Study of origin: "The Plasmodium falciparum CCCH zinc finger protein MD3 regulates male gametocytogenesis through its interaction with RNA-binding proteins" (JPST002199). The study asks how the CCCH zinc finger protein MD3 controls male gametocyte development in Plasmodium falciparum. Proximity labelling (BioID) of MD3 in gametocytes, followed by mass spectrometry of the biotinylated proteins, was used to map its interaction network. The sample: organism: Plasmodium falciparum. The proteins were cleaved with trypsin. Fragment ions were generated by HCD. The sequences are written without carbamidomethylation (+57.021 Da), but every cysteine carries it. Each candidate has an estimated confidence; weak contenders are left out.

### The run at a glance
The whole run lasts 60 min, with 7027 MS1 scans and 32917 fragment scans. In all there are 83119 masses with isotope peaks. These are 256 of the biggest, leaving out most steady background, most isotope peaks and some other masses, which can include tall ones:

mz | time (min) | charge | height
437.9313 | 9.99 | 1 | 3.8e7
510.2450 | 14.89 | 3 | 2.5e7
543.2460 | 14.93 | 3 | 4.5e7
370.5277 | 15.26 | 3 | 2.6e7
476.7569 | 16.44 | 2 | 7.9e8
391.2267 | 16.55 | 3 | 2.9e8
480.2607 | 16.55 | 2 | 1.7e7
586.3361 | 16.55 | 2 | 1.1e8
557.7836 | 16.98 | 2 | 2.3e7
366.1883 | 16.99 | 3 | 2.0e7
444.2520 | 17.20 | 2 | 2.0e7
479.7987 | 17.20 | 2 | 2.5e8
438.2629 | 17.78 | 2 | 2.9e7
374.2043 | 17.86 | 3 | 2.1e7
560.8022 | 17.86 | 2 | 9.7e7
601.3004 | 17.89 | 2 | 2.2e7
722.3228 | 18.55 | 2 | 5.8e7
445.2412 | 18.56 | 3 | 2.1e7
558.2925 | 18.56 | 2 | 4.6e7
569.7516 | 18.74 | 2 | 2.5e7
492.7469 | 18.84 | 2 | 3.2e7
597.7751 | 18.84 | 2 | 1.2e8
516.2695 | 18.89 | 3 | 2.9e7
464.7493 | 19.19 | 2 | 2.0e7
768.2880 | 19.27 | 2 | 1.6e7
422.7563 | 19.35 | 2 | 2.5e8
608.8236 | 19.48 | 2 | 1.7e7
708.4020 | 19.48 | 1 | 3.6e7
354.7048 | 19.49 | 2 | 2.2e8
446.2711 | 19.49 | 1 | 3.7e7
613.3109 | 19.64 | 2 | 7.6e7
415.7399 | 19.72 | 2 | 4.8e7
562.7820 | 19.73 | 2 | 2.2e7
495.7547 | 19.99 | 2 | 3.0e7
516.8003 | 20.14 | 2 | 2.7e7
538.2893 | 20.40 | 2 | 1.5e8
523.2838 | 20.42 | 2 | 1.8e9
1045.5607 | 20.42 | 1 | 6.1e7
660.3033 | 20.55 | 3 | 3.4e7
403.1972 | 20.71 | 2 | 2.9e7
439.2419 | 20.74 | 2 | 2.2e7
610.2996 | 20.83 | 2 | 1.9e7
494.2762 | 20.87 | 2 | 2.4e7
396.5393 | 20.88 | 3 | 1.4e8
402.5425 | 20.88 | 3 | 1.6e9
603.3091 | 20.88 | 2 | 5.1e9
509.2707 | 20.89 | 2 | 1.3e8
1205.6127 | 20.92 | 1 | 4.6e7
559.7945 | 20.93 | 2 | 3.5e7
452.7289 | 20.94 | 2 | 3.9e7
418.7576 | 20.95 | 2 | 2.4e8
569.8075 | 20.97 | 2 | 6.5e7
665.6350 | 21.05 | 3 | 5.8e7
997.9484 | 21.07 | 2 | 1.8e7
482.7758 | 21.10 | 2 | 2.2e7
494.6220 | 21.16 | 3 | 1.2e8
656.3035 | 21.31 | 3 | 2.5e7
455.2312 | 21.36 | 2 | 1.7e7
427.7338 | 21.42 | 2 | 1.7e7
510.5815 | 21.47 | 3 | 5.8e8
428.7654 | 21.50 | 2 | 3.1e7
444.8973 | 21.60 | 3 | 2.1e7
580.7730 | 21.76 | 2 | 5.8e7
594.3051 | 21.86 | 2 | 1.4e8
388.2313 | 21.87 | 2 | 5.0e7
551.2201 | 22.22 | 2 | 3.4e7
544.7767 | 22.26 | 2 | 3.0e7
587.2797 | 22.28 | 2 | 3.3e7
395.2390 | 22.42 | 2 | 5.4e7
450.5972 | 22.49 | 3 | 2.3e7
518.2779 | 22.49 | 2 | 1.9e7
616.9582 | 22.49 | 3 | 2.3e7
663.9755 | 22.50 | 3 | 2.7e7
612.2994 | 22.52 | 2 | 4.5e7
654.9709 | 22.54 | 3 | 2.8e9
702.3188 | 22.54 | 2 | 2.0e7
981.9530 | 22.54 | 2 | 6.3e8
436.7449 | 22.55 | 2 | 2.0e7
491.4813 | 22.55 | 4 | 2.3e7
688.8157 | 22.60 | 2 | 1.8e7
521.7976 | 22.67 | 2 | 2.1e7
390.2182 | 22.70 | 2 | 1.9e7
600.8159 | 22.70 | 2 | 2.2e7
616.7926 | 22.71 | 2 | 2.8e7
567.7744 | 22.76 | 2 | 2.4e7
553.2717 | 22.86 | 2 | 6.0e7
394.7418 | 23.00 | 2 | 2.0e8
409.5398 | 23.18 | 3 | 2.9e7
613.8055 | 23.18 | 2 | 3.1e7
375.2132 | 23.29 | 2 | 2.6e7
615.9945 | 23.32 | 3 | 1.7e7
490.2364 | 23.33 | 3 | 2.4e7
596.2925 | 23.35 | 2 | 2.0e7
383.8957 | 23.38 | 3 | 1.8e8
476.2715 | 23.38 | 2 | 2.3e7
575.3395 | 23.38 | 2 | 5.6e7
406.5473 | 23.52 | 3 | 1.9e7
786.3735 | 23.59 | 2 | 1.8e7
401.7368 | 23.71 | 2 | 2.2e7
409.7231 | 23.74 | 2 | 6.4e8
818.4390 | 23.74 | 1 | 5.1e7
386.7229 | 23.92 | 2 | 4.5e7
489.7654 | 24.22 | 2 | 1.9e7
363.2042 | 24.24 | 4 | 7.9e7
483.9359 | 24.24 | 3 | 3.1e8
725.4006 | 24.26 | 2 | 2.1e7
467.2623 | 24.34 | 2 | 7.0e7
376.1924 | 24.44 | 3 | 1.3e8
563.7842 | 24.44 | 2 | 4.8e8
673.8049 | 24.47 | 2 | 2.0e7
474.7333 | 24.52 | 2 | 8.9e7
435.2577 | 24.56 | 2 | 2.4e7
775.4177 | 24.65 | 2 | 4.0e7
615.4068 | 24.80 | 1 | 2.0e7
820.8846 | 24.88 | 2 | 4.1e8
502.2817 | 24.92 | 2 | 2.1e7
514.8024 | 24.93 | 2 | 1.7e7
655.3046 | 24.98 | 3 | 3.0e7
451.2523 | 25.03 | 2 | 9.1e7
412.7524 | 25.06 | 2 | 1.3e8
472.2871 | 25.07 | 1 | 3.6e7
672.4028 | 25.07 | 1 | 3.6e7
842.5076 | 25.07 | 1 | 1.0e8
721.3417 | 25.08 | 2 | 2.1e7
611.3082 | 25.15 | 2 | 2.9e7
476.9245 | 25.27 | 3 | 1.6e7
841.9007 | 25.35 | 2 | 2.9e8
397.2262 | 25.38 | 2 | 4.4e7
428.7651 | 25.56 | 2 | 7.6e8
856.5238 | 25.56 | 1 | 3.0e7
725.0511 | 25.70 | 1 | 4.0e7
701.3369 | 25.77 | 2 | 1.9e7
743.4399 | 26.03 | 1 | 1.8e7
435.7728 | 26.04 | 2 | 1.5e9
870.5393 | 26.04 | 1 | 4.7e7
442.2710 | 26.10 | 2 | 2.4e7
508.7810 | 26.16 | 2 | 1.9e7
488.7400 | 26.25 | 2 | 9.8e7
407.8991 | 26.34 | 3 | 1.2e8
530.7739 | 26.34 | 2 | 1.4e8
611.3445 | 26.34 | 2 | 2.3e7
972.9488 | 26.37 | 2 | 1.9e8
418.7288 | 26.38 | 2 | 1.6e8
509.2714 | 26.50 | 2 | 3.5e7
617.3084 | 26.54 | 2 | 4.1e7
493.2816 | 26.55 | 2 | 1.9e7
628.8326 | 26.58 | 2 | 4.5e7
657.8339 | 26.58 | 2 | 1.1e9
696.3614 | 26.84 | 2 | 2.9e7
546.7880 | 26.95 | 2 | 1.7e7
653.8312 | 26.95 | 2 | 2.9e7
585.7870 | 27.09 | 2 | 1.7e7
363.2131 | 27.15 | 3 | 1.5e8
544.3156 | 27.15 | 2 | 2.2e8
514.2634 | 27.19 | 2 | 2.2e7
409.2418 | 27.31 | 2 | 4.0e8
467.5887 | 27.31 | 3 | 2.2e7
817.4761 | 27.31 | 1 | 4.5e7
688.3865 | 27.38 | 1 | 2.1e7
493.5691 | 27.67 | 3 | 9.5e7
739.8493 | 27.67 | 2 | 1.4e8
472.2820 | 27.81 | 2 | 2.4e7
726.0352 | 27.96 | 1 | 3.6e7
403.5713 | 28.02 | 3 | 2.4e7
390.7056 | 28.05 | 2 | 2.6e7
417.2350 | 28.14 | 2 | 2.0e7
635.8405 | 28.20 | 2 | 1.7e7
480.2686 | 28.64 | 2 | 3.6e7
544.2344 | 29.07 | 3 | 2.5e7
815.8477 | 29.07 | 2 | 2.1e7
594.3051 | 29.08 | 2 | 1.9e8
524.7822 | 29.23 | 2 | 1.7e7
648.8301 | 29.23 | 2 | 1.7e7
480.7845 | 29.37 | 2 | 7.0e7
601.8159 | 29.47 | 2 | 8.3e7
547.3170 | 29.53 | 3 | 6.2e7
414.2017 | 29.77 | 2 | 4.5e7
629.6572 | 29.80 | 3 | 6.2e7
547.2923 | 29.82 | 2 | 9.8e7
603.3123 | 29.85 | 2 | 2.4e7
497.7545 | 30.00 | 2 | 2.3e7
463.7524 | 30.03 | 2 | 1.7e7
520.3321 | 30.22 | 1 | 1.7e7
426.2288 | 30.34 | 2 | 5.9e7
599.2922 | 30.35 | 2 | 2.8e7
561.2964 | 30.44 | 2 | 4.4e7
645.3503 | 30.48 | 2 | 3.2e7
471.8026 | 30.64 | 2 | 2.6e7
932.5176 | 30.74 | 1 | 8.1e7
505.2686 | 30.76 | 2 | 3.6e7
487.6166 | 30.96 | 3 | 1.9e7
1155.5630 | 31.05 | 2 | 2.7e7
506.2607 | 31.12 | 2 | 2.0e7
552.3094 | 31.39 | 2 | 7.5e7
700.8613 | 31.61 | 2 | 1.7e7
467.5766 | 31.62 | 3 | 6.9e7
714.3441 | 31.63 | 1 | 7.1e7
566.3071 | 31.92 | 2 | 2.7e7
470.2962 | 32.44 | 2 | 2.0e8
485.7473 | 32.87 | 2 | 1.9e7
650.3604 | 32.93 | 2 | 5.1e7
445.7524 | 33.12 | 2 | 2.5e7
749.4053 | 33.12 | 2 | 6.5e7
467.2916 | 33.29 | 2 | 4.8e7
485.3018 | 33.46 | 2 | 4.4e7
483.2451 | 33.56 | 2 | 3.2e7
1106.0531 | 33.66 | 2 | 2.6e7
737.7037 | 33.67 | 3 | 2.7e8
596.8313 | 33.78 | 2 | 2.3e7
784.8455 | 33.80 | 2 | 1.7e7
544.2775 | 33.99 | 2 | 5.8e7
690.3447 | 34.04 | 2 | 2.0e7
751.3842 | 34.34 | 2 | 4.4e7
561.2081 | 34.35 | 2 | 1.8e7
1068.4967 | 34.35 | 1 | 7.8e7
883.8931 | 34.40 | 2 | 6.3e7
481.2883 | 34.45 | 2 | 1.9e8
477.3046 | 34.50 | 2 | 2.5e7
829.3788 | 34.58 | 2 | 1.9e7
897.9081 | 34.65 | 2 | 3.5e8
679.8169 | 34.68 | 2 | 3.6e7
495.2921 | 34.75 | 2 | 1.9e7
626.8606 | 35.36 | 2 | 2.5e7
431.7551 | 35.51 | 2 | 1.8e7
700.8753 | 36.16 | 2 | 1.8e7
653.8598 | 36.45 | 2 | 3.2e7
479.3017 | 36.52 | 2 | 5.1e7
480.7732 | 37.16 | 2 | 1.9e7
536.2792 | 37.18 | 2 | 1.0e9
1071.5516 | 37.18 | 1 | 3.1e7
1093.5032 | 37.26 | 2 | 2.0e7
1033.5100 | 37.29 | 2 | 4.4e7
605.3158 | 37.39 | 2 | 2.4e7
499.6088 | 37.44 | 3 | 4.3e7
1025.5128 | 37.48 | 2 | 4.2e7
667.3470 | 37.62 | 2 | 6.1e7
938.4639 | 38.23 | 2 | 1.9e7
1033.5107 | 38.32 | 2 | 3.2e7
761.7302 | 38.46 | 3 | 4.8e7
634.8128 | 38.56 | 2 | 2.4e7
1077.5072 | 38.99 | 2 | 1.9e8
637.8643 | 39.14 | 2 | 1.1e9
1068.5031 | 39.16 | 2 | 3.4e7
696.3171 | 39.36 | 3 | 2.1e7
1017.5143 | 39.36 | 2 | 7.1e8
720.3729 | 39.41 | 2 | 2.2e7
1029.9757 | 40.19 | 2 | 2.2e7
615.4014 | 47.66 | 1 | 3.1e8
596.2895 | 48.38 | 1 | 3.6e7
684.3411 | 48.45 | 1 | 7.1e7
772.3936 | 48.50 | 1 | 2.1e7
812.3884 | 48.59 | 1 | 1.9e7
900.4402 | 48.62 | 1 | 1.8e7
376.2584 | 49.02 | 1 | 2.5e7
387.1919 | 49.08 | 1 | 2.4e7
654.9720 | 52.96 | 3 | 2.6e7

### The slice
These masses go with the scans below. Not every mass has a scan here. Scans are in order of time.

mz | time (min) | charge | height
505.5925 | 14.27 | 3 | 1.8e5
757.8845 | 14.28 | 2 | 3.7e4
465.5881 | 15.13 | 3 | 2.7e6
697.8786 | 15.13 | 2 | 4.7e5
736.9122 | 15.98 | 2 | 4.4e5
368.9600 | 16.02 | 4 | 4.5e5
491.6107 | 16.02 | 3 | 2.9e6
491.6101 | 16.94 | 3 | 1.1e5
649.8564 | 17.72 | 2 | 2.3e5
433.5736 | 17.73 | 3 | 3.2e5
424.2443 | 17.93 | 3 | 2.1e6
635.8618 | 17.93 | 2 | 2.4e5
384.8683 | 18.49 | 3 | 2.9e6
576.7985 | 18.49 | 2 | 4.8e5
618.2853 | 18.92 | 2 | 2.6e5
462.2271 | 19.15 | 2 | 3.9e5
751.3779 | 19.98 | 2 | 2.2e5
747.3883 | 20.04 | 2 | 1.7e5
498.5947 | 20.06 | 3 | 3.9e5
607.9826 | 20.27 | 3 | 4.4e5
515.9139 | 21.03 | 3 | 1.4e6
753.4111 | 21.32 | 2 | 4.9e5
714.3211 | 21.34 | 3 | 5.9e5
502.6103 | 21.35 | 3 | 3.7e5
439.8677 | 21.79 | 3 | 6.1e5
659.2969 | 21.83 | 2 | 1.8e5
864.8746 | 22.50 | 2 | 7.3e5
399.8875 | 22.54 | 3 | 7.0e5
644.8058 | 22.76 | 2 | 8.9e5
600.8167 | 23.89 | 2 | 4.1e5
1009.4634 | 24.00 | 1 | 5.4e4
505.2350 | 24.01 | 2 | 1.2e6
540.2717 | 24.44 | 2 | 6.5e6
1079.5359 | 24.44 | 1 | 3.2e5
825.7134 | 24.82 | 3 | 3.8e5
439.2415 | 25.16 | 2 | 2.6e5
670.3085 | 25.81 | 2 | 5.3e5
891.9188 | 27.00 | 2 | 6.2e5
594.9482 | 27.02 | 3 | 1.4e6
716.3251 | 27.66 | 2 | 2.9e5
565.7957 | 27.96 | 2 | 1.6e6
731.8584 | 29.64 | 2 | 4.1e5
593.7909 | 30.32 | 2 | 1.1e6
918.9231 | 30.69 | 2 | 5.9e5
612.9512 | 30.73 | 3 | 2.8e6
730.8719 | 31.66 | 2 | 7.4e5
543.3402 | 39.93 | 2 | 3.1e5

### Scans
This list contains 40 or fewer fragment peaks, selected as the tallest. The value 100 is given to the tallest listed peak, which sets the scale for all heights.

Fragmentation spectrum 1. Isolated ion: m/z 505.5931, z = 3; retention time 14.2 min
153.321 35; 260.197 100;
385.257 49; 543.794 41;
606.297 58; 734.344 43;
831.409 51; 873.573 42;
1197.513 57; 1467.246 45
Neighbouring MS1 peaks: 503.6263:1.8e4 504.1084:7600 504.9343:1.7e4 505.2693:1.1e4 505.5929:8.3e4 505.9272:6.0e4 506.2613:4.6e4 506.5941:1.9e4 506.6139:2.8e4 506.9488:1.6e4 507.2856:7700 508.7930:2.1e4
Annotated peaks:
y2+: 260.197
b4+: 385.257
y5+: 606.297
y6+: 734.344
y7+: 831.409
Call: GKKAPSDPQCADIK
Probability: 0.90
Also possible: none in contention

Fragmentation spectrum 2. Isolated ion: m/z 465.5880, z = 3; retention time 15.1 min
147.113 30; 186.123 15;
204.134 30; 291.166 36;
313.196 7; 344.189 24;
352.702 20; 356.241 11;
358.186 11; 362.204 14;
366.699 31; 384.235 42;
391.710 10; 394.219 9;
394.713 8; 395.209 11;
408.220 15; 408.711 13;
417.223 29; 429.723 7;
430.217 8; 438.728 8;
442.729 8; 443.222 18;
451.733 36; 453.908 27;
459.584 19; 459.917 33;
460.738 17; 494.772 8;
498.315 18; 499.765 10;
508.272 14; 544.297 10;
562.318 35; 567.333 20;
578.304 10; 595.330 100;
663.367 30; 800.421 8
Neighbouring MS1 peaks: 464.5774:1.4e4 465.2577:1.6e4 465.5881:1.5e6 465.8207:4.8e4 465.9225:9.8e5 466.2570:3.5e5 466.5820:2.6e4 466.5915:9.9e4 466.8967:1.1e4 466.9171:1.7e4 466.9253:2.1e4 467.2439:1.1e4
Annotated peaks:
y1+: 147.113
y2-H2O+: 186.123
y2+: 204.134
y3+: 291.166
b3+: 313.196
y4-H2O+: 344.189
a4+: 356.241
b7-NH3++: 358.186
y4+: 362.204
b7++: 366.699
b4+: 384.235
y8-H2O++: 391.710
b8-H2O++: 408.220
b8-NH3++: 408.711
b8++: 417.223
b9-H2O++: 451.733
precursor-H2O+++: 459.584
precursor-NH3+++: 459.917
b9++: 460.738
b10-H2O++: 508.272
y6+: 562.318
a6+: 567.333
b6-NH3+: 578.304
b6+: 595.330
y7+: 663.367
y8+: 800.421
Call: RGVAPNHTSLASGK
Probability: 0.99
Also possible: none in contention

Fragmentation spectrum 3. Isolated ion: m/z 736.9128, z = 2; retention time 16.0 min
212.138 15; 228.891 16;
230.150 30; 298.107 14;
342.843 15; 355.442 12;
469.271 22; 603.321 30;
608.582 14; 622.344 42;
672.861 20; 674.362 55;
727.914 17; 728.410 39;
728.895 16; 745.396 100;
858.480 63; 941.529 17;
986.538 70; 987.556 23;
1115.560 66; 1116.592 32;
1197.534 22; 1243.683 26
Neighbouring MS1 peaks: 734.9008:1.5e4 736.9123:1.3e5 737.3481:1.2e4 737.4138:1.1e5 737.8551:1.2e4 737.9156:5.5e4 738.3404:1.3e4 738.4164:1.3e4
Annotated peaks:
b2-H2O+: 212.138
b2+: 230.150
b4-H2O+: 469.271
y7+: 603.321
y13++: 622.344
y14++: 672.861
y8+: 674.362
precursor-H2O++: 727.914
precursor-NH3++: 728.410
y9+: 745.396
y10+: 858.480
b9+: 941.529
y11+: 986.538
y12+: 1115.560
y13+: 1243.683
Call: KTKEQIAAAAAASGR
Probability: 0.99
Also possible: none in contention

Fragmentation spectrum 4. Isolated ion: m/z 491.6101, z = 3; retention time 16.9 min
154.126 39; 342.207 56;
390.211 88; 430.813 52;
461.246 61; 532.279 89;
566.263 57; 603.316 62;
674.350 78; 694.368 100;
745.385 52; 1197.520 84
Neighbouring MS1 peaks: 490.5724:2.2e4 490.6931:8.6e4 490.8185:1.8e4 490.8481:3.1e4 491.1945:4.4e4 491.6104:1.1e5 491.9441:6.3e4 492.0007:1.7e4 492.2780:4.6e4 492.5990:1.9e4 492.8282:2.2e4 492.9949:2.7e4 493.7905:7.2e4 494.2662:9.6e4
The same neutral mass as scan 3, at another charge. The peaks in common include that scan's y7+, y8+ and y9+.
Annotated peaks:
y4+: 390.211
y5+: 461.246
y6+: 532.279
y7+: 603.316
y8+: 674.350
y9+: 745.385
Call: KTKEQIAAAAAASGR
Probability: 0.90
Also possible: none in contention

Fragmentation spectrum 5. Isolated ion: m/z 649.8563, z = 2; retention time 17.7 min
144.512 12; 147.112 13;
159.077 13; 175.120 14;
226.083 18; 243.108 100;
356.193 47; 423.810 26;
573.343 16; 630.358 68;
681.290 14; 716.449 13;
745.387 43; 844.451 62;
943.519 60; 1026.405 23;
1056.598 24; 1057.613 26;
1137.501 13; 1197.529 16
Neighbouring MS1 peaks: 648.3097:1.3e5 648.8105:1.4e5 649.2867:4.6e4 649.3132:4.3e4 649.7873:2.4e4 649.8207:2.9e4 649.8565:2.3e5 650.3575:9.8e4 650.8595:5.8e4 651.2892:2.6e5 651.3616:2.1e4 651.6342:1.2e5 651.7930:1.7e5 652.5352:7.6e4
Annotated peaks:
y1+: 147.112
b2-NH3+: 226.083
b2+: 243.108
b3+: 356.193
y6+: 573.343
y7+: 630.358
y8+: 745.387
y9+: 844.451
y10+: 943.519
y11+: 1056.598
Call: NQLVVDGPSKGGK
Probability: 0.99
Also possible: none in contention

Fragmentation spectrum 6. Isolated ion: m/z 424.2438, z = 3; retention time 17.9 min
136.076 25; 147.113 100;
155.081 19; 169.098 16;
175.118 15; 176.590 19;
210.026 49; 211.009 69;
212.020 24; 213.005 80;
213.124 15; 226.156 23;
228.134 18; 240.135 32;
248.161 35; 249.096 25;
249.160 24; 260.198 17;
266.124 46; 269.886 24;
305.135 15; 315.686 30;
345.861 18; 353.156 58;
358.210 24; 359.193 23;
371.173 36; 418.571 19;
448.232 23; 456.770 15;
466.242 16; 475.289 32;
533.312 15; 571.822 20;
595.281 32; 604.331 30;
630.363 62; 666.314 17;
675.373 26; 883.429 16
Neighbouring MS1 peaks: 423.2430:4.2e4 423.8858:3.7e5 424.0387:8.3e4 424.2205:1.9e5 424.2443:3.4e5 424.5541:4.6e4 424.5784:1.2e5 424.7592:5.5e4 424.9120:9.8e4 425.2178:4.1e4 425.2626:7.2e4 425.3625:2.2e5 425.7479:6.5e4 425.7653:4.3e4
Annotated peaks:
y1+: 147.113
b2-NH3+: 213.124
internal PAA: 240.135
y2+: 260.198
y6++: 315.686
b3+: 359.193
internal PAAM: 371.173
precursor-NH3+++: 418.571
y9++: 456.770
y5+: 533.312
y11++: 571.822
y6+: 630.363
Call: KTEGPKPAAMIK
Probability: 0.99
Also possible: none in contention

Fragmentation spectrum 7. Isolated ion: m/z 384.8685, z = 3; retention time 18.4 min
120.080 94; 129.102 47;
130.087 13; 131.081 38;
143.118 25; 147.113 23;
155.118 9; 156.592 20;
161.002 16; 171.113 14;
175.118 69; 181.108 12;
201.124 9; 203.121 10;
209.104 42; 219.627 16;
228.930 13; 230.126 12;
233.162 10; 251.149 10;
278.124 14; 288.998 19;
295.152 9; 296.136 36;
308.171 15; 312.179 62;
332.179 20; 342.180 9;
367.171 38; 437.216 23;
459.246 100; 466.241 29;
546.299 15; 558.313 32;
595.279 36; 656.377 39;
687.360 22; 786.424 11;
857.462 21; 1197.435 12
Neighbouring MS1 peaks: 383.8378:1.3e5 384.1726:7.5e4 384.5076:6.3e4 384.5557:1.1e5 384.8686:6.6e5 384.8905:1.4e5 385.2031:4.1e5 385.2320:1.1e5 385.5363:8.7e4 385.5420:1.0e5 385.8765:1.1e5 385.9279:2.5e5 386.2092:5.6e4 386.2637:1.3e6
Annotated peaks:
immonium F: 120.080
a2+: 131.081
internal AV-CO: 143.118
y2++: 156.592
internal AV: 171.113
y1+: 175.118
internal AH-CO: 181.108
internal AH: 209.104
y3++: 230.126
b3-H2O+: 278.124
y2-NH3+: 295.152
b3+: 296.136
internal HAV: 308.171
y2+: 312.179
y8+++: 332.179
b4+: 367.171
internal HAVE: 437.216
y3+: 459.246
b5+: 466.241
y4+: 558.313
b6+: 595.279
y5+: 687.360
y6+: 786.424
y7+: 857.462
Call: SAHAVEVFHR
Probability: 0.99
Also possible: none in contention

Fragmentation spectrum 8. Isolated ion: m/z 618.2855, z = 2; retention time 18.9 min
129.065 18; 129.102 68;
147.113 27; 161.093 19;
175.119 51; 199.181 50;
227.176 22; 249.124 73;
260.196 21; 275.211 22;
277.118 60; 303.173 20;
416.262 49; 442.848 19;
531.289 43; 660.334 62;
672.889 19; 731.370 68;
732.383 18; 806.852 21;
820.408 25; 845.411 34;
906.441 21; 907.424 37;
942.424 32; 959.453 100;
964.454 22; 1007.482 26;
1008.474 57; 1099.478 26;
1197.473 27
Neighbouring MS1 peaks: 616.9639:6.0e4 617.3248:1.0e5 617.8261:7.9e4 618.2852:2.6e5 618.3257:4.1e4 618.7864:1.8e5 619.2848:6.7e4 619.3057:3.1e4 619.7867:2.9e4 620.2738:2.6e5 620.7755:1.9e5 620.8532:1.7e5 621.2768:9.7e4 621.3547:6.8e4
Annotated peaks:
y1+: 175.119
a2+: 249.124
b2+: 277.118
y3+: 416.262
y4+: 531.289
y5+: 660.334
y6+: 731.370
y7+: 845.411
y8-NH3+: 942.424
y8+: 959.453
Call: FENNAEDLQR
Probability: 0.99
Also possible: none in contention

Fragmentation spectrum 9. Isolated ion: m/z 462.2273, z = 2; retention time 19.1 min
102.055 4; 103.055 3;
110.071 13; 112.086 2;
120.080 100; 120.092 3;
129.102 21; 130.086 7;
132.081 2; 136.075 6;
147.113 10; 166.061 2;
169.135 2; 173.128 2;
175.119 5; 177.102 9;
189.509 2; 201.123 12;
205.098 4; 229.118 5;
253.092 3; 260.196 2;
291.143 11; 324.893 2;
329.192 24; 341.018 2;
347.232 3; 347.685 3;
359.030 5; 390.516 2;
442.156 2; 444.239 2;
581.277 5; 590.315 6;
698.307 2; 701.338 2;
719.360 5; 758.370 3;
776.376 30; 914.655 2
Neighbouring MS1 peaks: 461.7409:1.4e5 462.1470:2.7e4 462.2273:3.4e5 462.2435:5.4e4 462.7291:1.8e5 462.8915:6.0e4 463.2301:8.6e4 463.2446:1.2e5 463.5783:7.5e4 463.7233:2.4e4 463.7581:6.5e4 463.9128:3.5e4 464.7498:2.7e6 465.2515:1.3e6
Annotated peaks:
immonium E: 102.055
immonium F: 120.080
y1-H2O+: 129.102
y1-NH3+: 130.086
y1+: 147.113
internal SL-CO: 173.128
a2+: 177.102
internal SL: 201.123
b2+: 205.098
y2+: 260.196
y3+: 347.232
y4-NH3+: 444.239
y5+: 590.315
y6-H2O+: 701.338
y6+: 719.360
y7-H2O+: 758.370
y7+: 776.376
Call: FGEENSLK
Probability: 0.99
Also possible: none in contention

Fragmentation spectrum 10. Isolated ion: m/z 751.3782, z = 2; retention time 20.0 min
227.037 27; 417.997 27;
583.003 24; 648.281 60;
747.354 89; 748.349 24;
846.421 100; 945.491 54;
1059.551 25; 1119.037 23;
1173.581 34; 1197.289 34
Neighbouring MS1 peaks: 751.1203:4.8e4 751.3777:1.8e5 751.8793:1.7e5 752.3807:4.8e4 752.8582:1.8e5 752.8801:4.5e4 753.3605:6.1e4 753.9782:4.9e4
Annotated peaks:
y5+: 648.281
y6+: 747.354
y7+: 846.421
y8+: 945.491
y10+: 1173.581
Call: ISQNNVVVNEEEK
Probability: 0.99
Also possible: none in contention

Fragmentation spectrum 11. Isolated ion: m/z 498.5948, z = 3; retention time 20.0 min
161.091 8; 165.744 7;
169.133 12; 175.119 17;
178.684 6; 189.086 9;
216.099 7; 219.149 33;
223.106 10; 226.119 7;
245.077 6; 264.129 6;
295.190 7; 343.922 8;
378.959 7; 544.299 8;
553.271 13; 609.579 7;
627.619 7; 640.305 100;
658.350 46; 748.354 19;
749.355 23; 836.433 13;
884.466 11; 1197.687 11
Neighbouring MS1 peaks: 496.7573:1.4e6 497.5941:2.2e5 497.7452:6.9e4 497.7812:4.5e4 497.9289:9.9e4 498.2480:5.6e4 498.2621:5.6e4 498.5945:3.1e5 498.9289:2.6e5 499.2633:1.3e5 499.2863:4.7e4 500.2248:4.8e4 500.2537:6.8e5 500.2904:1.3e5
Annotated peaks:
a2+: 161.091
y1+: 175.119
b2+: 189.086
internal NT: 216.099
b5+: 544.299
y4+: 553.271
y5+: 640.305
b6+: 658.350
y7+: 836.433
Call: TSNKLNPVSYNTR
Probability: 0.99
Also possible: none in contention

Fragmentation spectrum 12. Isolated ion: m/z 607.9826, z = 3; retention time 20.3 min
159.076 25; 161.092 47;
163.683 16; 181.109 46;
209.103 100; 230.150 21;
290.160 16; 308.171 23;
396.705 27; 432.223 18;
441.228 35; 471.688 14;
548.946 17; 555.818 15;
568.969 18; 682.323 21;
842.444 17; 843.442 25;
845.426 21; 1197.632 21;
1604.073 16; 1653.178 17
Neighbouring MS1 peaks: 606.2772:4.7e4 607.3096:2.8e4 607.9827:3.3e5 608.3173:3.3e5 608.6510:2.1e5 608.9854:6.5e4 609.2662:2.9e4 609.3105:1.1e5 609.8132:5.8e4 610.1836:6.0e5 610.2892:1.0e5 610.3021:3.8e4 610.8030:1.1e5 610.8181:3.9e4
Annotated peaks:
internal GT: 159.076
y2+: 161.092
a2+: 181.109
b2+: 209.103
internal TK: 230.150
b3-H2O+: 290.160
b3+: 308.171
b8-H2O++: 396.705
b9-H2O++: 432.223
b9++: 441.228
Call: HAVSEGTKAVTKYTTSAA
Probability: 0.90
Also possible: none in contention

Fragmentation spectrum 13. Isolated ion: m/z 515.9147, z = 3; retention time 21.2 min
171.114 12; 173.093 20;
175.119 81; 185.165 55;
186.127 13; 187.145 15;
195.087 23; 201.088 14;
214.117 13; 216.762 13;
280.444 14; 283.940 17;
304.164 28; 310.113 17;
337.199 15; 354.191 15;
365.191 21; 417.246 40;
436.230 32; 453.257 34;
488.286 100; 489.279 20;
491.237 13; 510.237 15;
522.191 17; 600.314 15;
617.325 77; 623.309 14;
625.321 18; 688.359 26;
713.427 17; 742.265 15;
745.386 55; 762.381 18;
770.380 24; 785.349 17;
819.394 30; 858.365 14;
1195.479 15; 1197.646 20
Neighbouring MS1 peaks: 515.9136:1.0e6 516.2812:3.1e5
Annotated peaks: none
Call: none found

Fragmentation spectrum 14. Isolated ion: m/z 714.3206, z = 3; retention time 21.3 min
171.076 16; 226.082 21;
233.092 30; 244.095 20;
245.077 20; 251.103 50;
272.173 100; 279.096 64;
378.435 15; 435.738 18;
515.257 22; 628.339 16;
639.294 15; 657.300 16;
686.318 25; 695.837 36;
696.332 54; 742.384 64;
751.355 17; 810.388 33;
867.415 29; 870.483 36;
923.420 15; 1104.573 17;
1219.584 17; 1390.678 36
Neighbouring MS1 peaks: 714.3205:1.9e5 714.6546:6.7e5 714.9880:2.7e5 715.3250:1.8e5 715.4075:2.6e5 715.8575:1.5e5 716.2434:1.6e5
Annotated peaks:
internal DE: 245.077
a2+: 251.103
y2+: 272.173
b2+: 279.096
y7++: 435.738
y4+: 515.257
y5+: 628.339
y12++: 695.837
y6+: 742.384
y13-NH3++: 751.355
y14++: 810.388
y15++: 867.415
y7+: 870.483
y16-NH3++: 923.420
y9+: 1104.573
y10+: 1219.584
y12+: 1390.678
Call: YDENTQGNDSFKNINEPR
Probability: 0.99
Also possible: none in contention

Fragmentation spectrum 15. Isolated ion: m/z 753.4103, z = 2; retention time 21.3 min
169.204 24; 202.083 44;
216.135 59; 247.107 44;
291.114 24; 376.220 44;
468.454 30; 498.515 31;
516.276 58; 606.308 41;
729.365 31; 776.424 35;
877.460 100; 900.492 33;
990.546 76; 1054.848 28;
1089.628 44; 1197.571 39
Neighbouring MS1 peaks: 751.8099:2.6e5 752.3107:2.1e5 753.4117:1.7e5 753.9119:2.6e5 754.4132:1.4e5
Annotated peaks:
b2+: 202.083
internal SK: 216.135
y3+: 376.220
b5+: 516.276
y5+: 606.308
y7+: 776.424
y8+: 877.460
y9+: 990.546
y10+: 1089.628
Call: SNSKVITGLTETQK
Probability: 0.99
Also possible: none in contention

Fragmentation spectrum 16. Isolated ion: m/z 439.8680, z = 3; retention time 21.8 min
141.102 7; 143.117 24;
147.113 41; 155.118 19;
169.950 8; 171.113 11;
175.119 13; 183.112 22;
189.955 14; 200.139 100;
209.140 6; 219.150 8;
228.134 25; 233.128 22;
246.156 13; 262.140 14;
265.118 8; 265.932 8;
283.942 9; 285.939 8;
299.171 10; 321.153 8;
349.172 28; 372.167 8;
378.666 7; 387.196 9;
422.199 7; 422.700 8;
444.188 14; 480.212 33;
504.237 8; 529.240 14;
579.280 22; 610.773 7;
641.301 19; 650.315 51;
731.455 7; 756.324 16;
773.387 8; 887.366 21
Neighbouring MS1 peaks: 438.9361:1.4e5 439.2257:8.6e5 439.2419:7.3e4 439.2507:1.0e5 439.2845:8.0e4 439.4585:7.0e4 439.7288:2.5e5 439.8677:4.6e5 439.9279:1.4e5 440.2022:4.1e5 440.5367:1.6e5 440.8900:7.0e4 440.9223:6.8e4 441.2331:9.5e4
Annotated peaks:
y1+: 175.119
a2+: 233.128
y2+: 246.156
y5++: 321.153
y6++: 378.666
y7++: 444.188
y4+: 504.237
y9++: 529.240
y10++: 610.773
y5+: 641.301
y6+: 756.324
y7+: 887.366
Call: PYGIMDHEEAR
Probability: 0.99
Also possible: none in contention

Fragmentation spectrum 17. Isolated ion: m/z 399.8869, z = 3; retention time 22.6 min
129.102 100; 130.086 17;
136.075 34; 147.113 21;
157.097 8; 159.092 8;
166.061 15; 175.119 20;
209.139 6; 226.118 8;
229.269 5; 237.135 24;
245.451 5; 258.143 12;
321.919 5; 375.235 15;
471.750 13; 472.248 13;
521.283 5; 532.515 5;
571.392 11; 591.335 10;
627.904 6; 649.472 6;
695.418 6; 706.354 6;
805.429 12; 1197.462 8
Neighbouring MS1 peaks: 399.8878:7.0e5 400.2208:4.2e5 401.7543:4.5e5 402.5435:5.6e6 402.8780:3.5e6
Annotated peaks:
a2+: 129.102
y1-NH3+: 130.086
y1+: 147.113
b2+: 157.097
y4-NH3++: 237.135
y2-H2O+: 258.143
y8++: 471.750
y8++ isotope: 472.248
y9++: 521.283
y5+: 591.335
y7+: 805.429
Call: GVVHVDTTLEK
Probability: 0.99
Also possible: none in contention

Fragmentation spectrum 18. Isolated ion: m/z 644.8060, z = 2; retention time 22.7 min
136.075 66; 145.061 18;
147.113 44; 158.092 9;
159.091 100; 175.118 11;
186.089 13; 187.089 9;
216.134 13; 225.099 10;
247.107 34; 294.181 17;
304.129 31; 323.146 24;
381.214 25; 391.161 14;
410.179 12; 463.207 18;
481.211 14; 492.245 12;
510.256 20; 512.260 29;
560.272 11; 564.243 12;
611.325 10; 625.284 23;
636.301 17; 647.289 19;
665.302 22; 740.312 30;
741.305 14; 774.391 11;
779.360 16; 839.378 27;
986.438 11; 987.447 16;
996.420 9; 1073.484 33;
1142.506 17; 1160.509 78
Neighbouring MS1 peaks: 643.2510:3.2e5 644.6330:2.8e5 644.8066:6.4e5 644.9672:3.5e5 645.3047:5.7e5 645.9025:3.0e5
Annotated peaks:
y1+: 147.113
b2+: 216.134
y2+: 294.181
y3+: 381.214
y4-H2O+: 492.245
y4+: 510.256
y5+: 625.284
precursor-NH3++: 636.301
y6+: 740.312
b7+: 779.360
y7+: 839.378
y8+: 986.438
y9+: 1073.484
b10+: 1142.506
y10+: 1160.509
Call: KSSFVDDESFK
Probability: 0.99
Also possible: none in contention

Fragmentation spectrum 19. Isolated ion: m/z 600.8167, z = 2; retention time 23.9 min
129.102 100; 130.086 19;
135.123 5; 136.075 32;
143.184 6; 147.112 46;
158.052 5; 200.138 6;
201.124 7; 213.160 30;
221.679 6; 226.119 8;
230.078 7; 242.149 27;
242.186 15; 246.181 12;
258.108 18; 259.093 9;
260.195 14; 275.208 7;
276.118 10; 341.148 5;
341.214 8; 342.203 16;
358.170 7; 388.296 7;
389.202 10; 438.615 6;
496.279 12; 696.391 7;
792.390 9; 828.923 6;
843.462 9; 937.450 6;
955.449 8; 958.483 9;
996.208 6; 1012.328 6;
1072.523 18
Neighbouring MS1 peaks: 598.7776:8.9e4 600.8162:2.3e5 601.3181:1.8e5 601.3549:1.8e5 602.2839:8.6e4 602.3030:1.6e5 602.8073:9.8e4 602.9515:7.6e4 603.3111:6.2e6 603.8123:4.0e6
Annotated peaks:
y1-H2O+: 129.102
y1-NH3+: 130.086
immonium Y: 136.075
y1+: 147.112
b2-NH3+: 226.119
y2+: 246.181
b3-NH3+: 341.148
b3+: 358.170
y4+: 496.279
y6+: 696.391
b7+: 792.390
y7+: 843.462
b8-H2O+: 937.450
b8+: 955.449
y8+: 958.483
y9+: 1072.523
Call: KNDFTVSYVK
Probability: 0.99
Also possible: none in contention

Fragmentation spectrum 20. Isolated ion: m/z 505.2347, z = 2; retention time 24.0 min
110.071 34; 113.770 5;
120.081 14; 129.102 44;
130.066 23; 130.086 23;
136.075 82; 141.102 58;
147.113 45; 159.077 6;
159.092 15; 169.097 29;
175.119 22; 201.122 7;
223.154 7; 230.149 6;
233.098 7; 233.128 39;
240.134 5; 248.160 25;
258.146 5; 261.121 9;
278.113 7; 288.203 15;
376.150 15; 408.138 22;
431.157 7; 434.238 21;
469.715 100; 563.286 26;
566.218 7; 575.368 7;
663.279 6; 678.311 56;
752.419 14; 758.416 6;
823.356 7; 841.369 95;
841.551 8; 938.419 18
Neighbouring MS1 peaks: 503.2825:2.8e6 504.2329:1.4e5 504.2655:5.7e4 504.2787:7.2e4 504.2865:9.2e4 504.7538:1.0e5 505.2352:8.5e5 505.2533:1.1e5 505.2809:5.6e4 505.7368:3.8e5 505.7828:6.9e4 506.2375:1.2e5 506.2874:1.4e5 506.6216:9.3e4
Annotated peaks:
y1-H2O+: 129.102
y1-NH3+: 130.086
immonium Y: 136.075
a2+: 141.102
y1+: 147.113
immonium W: 159.092
b2+: 169.097
y2-H2O+: 230.149
internal PY-CO: 233.128
y2+: 248.160
internal PY: 261.121
internal PYD: 376.150
internal YDE: 408.138
internal DEW: 431.157
y3+: 434.238
y7++: 469.715
y4+: 563.286
y5+: 678.311
y6-H2O+: 823.356
y6+: 841.369
y7+: 938.419
Call: APYDEWTK
Probability: 0.99
Also possible: none in contention

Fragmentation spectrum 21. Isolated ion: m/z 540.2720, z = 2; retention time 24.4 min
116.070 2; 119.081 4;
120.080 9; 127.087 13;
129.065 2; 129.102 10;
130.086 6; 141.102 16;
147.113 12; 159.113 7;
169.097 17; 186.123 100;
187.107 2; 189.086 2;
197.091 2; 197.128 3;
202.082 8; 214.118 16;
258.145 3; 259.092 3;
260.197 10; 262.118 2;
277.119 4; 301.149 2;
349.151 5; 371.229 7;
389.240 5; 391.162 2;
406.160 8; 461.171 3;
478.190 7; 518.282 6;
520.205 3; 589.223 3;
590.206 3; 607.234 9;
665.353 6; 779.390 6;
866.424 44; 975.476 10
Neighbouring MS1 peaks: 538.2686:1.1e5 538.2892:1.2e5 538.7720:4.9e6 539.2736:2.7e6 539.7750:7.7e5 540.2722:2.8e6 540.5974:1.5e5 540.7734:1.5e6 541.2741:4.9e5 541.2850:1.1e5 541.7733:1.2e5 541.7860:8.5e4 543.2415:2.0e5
Annotated peaks:
immonium F: 120.080
y1-H2O+: 129.102
y1-NH3+: 130.086
y1+: 147.113
internal VS-CO: 159.113
internal VS-H2O: 169.097
a2+: 186.123
internal VS: 187.107
b2-NH3+: 197.091
internal SN: 202.082
b2+: 214.118
internal EE: 259.092
y2+: 260.197
internal NF: 262.118
internal FE: 277.119
b3+: 301.149
internal SNF: 349.151
y3-H2O+: 371.229
y3+: 389.240
internal NFE: 391.162
internal FEE: 406.160
internal SNFE: 478.190
y4+: 518.282
internal NFEE: 520.205
y5+: 665.353
y6+: 779.390
y7+: 866.424
Call: NVSNFEEIK
Probability: 0.99
Also possible: none in contention

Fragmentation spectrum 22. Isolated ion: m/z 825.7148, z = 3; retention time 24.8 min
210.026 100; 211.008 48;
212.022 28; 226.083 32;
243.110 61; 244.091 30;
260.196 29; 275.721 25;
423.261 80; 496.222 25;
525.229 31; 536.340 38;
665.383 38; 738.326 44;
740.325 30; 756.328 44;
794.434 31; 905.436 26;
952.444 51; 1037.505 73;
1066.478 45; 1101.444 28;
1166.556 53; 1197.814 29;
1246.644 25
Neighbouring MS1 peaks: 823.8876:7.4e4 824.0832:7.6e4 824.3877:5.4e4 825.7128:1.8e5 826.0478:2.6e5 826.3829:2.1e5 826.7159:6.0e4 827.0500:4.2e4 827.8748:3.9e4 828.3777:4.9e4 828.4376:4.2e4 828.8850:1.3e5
Annotated peaks:
b2-NH3+: 226.083
b2+: 243.110
internal NE: 244.091
y2+: 260.196
y3+: 423.261
b10-NH3++: 525.229
y4+: 536.340
y5+: 665.383
b7-H2O+: 738.326
b7+: 756.328
y6+: 794.434
b9+: 952.444
y8+: 1037.505
b10+: 1066.478
y9+: 1166.556
Call: NQSTHSTPVNNEEDQEELYIK
Probability: 0.99
Also possible: none in contention

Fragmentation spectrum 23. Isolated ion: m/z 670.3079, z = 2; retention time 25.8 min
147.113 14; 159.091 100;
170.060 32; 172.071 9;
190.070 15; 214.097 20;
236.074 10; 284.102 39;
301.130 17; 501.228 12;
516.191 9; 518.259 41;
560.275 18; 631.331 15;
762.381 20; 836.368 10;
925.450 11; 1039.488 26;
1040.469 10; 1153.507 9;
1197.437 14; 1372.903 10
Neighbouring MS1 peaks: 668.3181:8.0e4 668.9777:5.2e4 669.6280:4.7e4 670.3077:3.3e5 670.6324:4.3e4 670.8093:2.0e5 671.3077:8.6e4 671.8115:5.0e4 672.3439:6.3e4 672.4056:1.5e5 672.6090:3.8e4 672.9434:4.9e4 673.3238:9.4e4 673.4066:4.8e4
Annotated peaks:
y1+: 147.113
immonium W: 159.091
b2-NH3+: 284.102
b2+: 301.130
y4-NH3+: 501.228
y4+: 518.259
y6+: 762.381
y7+: 925.450
y8+: 1039.488
Call: WNNYMINQEK
Probability: 0.99
Also possible: none in contention

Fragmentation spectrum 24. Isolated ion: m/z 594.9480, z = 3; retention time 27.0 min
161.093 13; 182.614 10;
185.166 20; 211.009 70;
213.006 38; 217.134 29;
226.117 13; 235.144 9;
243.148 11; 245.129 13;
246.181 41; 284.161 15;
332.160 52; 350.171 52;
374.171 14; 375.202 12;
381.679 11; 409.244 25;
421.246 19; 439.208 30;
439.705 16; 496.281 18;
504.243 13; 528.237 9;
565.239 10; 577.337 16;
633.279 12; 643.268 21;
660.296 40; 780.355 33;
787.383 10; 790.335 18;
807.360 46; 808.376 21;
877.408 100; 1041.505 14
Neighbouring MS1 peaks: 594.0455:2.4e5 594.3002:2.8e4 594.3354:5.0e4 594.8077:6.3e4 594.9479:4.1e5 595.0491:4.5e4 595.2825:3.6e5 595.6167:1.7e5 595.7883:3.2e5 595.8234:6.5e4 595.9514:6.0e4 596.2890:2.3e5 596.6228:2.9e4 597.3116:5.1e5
Annotated peaks:
internal PF-CO: 217.134
b2-NH3+: 226.117
b2+: 243.148
internal PF: 245.129
internal PFE: 374.171
y3+: 375.202
y6-H2O++: 381.679
y7++: 439.208
y4+: 504.243
b5-H2O+: 528.237
y5+: 633.279
b6-NH3+: 643.268
b6+: 660.296
y6+: 780.355
b7-NH3+: 790.335
b7+: 807.360
y7+: 877.408
Call: NKSTDNFVPFEENNK
Probability: 0.99
Also possible: none in contention

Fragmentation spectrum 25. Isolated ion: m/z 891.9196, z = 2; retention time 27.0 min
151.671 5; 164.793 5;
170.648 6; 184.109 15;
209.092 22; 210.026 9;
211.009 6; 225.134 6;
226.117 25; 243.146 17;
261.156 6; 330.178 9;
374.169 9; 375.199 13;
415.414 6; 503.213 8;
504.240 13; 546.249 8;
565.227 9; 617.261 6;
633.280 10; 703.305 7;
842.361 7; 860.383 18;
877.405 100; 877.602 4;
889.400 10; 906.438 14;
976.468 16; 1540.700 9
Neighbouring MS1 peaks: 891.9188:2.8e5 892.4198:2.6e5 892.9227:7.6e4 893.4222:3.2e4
Same neutral mass as scan 24, in a different charge state and at about the same time. Shared peaks include scan 24's b2+, y3+, y4+, y5+ and y7+.
Annotated peaks:
b2-H2O+: 225.134
b2-NH3+: 226.117
b2+: 243.146
y2+: 261.156
b3+: 330.178
internal PFE: 374.169
y3+: 375.199
internal PFEE: 503.213
y4+: 504.240
b5+: 546.249
internal PFEEN: 617.261
y5+: 633.280
y7-NH3+: 860.383
y7+: 877.405
b8-NH3+: 889.400
b8+: 906.438
y8+: 976.468
y13+: 1540.700
Call: NKSTDNFVPFEENNK
Probability: 0.99
Also possible: none in contention

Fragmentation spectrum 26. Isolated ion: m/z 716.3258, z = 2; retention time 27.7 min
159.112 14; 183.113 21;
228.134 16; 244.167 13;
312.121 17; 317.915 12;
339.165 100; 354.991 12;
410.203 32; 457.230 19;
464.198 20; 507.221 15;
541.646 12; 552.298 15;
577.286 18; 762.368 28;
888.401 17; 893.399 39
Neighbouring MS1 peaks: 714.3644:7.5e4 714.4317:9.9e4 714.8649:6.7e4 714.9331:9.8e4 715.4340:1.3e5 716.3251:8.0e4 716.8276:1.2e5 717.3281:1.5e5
Annotated peaks:
a2+: 183.113
internal VQ: 228.134
b3+: 339.165
b4+: 410.203
y4+: 464.198
y5+: 577.286
y7+: 762.368
y8+: 893.399
Call: [-17.0265]-QVQAEMGQIDSDK
Probability: 0.99
Also possible: none in contention

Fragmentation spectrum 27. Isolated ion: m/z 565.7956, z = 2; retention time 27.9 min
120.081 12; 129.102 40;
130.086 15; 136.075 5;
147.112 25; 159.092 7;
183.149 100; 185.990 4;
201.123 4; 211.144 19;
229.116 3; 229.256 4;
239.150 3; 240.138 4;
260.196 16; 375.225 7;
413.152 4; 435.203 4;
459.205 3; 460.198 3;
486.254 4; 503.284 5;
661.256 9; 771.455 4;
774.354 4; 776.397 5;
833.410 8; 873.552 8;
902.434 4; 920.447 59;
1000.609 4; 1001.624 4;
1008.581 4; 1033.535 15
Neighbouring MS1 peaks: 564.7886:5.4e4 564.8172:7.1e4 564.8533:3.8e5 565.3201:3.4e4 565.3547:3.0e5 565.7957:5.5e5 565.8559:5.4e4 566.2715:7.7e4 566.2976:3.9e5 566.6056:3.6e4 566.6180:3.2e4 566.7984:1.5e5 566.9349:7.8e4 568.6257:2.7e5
Annotated peaks:
y1-H2O+: 129.102
y1-NH3+: 130.086
y1+: 147.112
immonium W: 159.092
a2+: 183.149
internal IS: 201.123
b2+: 211.144
internal DL: 229.116
y2+: 260.196
y3+: 375.225
y4-NH3+: 486.254
y4+: 503.284
y6+: 776.397
y7+: 833.410
y8-H2O+: 902.434
y8+: 920.447
y9+: 1033.535
Call: PISGSWQDLK
Probability: 0.99
Also possible: none in contention

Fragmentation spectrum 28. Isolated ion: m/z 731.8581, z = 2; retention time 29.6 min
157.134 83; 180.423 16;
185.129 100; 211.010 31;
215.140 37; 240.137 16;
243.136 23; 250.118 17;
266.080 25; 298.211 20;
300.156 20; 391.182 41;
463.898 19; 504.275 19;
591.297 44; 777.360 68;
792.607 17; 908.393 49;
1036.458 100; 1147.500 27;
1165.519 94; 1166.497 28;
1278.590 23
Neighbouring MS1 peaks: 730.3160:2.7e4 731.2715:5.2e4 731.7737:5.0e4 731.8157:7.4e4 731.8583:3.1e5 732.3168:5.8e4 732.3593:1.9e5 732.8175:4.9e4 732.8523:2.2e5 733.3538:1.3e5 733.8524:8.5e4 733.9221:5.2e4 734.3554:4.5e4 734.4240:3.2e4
Annotated peaks:
a2+: 157.134
b2+: 185.129
internal IE-CO: 215.140
internal IE: 243.136
b3+: 298.211
internal IEG: 300.156
y3+: 391.182
y4+: 504.275
y5+: 591.297
y7+: 777.360
y8+: 908.393
y10+: 1036.458
y11-H2O+: 1147.500
y11+: 1165.519
y12+: 1278.590
Call: ALIEGAMGESIDEK
Probability: 0.99
Also possible: none in contention

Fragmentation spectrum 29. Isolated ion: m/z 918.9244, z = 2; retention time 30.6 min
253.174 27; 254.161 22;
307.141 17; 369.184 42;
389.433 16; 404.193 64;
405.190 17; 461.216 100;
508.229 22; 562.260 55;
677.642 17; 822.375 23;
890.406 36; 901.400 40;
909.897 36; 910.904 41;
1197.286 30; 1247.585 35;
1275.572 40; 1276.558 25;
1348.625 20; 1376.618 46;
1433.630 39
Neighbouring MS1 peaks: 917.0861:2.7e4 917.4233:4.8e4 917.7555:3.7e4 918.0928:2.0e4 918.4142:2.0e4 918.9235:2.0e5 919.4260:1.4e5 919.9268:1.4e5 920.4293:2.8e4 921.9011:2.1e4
Annotated peaks:
b2+: 254.161
y2+: 307.141
b3+: 369.184
y3+: 404.193
y4+: 461.216
b8++: 508.229
y5+: 562.260
y7+: 822.375
a10+: 1247.585
b10+: 1275.572
a11+: 1348.625
b11+: 1376.618
b12+: 1433.630
Call: RPDFCLEPPYTGPCK
Probability: 0.99
Also possible: none in contention

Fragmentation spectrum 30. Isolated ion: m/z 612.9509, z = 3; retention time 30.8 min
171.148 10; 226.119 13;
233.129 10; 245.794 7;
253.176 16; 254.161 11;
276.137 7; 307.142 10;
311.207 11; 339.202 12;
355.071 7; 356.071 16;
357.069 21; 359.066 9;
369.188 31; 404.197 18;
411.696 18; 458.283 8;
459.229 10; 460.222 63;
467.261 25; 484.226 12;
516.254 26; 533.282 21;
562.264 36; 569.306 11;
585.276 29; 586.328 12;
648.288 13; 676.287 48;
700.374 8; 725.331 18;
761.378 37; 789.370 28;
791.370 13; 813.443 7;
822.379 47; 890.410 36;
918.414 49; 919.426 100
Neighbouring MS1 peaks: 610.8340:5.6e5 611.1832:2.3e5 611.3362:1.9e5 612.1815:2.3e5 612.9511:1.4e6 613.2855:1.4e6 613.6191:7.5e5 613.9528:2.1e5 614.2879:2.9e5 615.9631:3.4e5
Same neutral mass as scan 29, in a different charge state and at about the same time. Recurring here: scan 29's b2+, b3+, y2+, y3+, y5+ and y7+.
Annotated peaks:
b2+: 254.161
y2+: 307.142
b3+: 369.188
y3+: 404.197
y7++: 411.696
y8++: 460.222
b4+: 516.254
y5+: 562.264
a5+: 648.288
b5+: 676.287
y6+: 725.331
a6+: 761.378
b6+: 789.370
y7+: 822.379
b7+: 918.414
y8+: 919.426
Call: RPDFCLEPPYTGPCK
Probability: 0.99
Also possible: none in contention

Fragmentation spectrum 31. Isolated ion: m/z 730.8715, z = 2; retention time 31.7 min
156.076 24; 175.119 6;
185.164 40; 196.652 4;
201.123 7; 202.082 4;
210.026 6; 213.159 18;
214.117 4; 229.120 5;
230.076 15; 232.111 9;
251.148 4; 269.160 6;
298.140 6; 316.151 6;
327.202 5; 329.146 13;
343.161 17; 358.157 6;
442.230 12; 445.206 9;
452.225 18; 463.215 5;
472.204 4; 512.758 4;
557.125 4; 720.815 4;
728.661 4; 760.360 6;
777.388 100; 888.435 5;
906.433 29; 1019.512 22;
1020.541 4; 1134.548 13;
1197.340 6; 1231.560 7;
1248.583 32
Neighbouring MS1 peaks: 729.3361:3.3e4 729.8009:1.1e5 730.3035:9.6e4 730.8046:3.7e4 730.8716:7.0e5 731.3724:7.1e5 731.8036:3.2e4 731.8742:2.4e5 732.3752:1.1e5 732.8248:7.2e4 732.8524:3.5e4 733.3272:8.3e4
Annotated peaks:
y1+: 175.119
a2+: 185.164
internal DL-CO: 201.123
internal ND-CO: 202.082
b2+: 213.159
internal VN: 214.117
internal DL: 229.120
internal ND: 230.076
b3+: 327.202
internal VND: 329.146
internal NDL: 343.161
internal DLE: 358.157
b4+: 442.230
y7-NH3++: 445.206
y3+: 452.225
internal NDLE: 472.204
y6-NH3+: 760.360
y6+: 777.388
y7+: 906.433
y8+: 1019.512
y9+: 1134.548
y10-NH3+: 1231.560
y10+: 1248.583
Call: IVNDLEPLDNYR
Probability: 0.99
Also possible: none in contention

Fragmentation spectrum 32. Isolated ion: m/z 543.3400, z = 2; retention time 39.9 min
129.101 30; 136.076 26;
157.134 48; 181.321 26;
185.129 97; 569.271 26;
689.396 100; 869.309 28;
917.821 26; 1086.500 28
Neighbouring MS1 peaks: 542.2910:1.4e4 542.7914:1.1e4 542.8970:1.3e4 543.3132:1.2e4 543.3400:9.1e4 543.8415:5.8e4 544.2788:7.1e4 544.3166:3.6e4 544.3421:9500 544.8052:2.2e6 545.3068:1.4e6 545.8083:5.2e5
Annotated peaks:
y1-H2O+: 129.101
a2+: 157.134
b2+: 185.129
y6+: 689.396
Call: LALVPFQGIK
Probability: 0.60
Also possible: none in contention

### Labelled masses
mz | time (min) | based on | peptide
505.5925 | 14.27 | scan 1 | GKKAPSDPQCADIK
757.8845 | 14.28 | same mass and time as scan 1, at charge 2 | GKKAPSDPQCADIK
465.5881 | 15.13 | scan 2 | RGVAPNHTSLASGK
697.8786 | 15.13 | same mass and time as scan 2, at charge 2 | RGVAPNHTSLASGK
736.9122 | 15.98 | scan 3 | KTKEQIAAAAAASGR
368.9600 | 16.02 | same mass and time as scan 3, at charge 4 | KTKEQIAAAAAASGR
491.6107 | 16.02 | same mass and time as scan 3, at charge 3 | KTKEQIAAAAAASGR
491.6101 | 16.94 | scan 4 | KTKEQIAAAAAASGR
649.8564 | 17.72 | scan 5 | NQLVVDGPSKGGK
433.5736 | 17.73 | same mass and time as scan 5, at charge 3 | NQLVVDGPSKGGK
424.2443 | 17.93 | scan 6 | KTEGPKPAAMIK
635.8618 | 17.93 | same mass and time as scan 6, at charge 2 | KTEGPKPAAMIK
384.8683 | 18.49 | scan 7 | SAHAVEVFHR
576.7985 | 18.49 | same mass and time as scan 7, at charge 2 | SAHAVEVFHR
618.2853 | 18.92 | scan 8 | FENNAEDLQR
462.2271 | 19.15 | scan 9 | FGEENSLK
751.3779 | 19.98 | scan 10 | ISQNNVVVNEEEK
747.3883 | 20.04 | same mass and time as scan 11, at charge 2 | TSNKLNPVSYNTR
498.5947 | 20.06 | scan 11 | TSNKLNPVSYNTR
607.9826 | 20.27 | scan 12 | HAVSEGTKAVTKYTTSAA
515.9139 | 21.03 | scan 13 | unknown
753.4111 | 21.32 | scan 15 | SNSKVITGLTETQK
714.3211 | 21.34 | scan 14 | YDENTQGNDSFKNINEPR
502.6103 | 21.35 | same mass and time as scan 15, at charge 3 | SNSKVITGLTETQK
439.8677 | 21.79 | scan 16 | PYGIMDHEEAR
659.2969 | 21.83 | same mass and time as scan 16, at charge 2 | PYGIMDHEEAR
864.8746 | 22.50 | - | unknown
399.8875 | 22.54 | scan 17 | GVVHVDTTLEK
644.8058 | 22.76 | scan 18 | KSSFVDDESFK
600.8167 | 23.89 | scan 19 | KNDFTVSYVK
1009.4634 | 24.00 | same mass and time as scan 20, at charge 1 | APYDEWTK
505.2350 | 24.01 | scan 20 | APYDEWTK
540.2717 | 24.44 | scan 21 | NVSNFEEIK
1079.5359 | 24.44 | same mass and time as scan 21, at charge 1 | NVSNFEEIK
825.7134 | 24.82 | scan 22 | NQSTHSTPVNNEEDQEELYIK
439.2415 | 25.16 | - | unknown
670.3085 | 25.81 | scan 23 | WNNYMINQEK
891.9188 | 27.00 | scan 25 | NKSTDNFVPFEENNK
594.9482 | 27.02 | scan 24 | NKSTDNFVPFEENNK
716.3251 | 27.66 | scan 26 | [-17.0265]-QVQAEMGQIDSDK
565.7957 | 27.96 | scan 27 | PISGSWQDLK
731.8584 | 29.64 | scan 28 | ALIEGAMGESIDEK
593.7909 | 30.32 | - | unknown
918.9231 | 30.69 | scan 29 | RPDFCLEPPYTGPCK
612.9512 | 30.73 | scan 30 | RPDFCLEPPYTGPCK
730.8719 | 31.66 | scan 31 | IVNDLEPLDNYR
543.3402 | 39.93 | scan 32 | LALVPFQGIK (uncertain)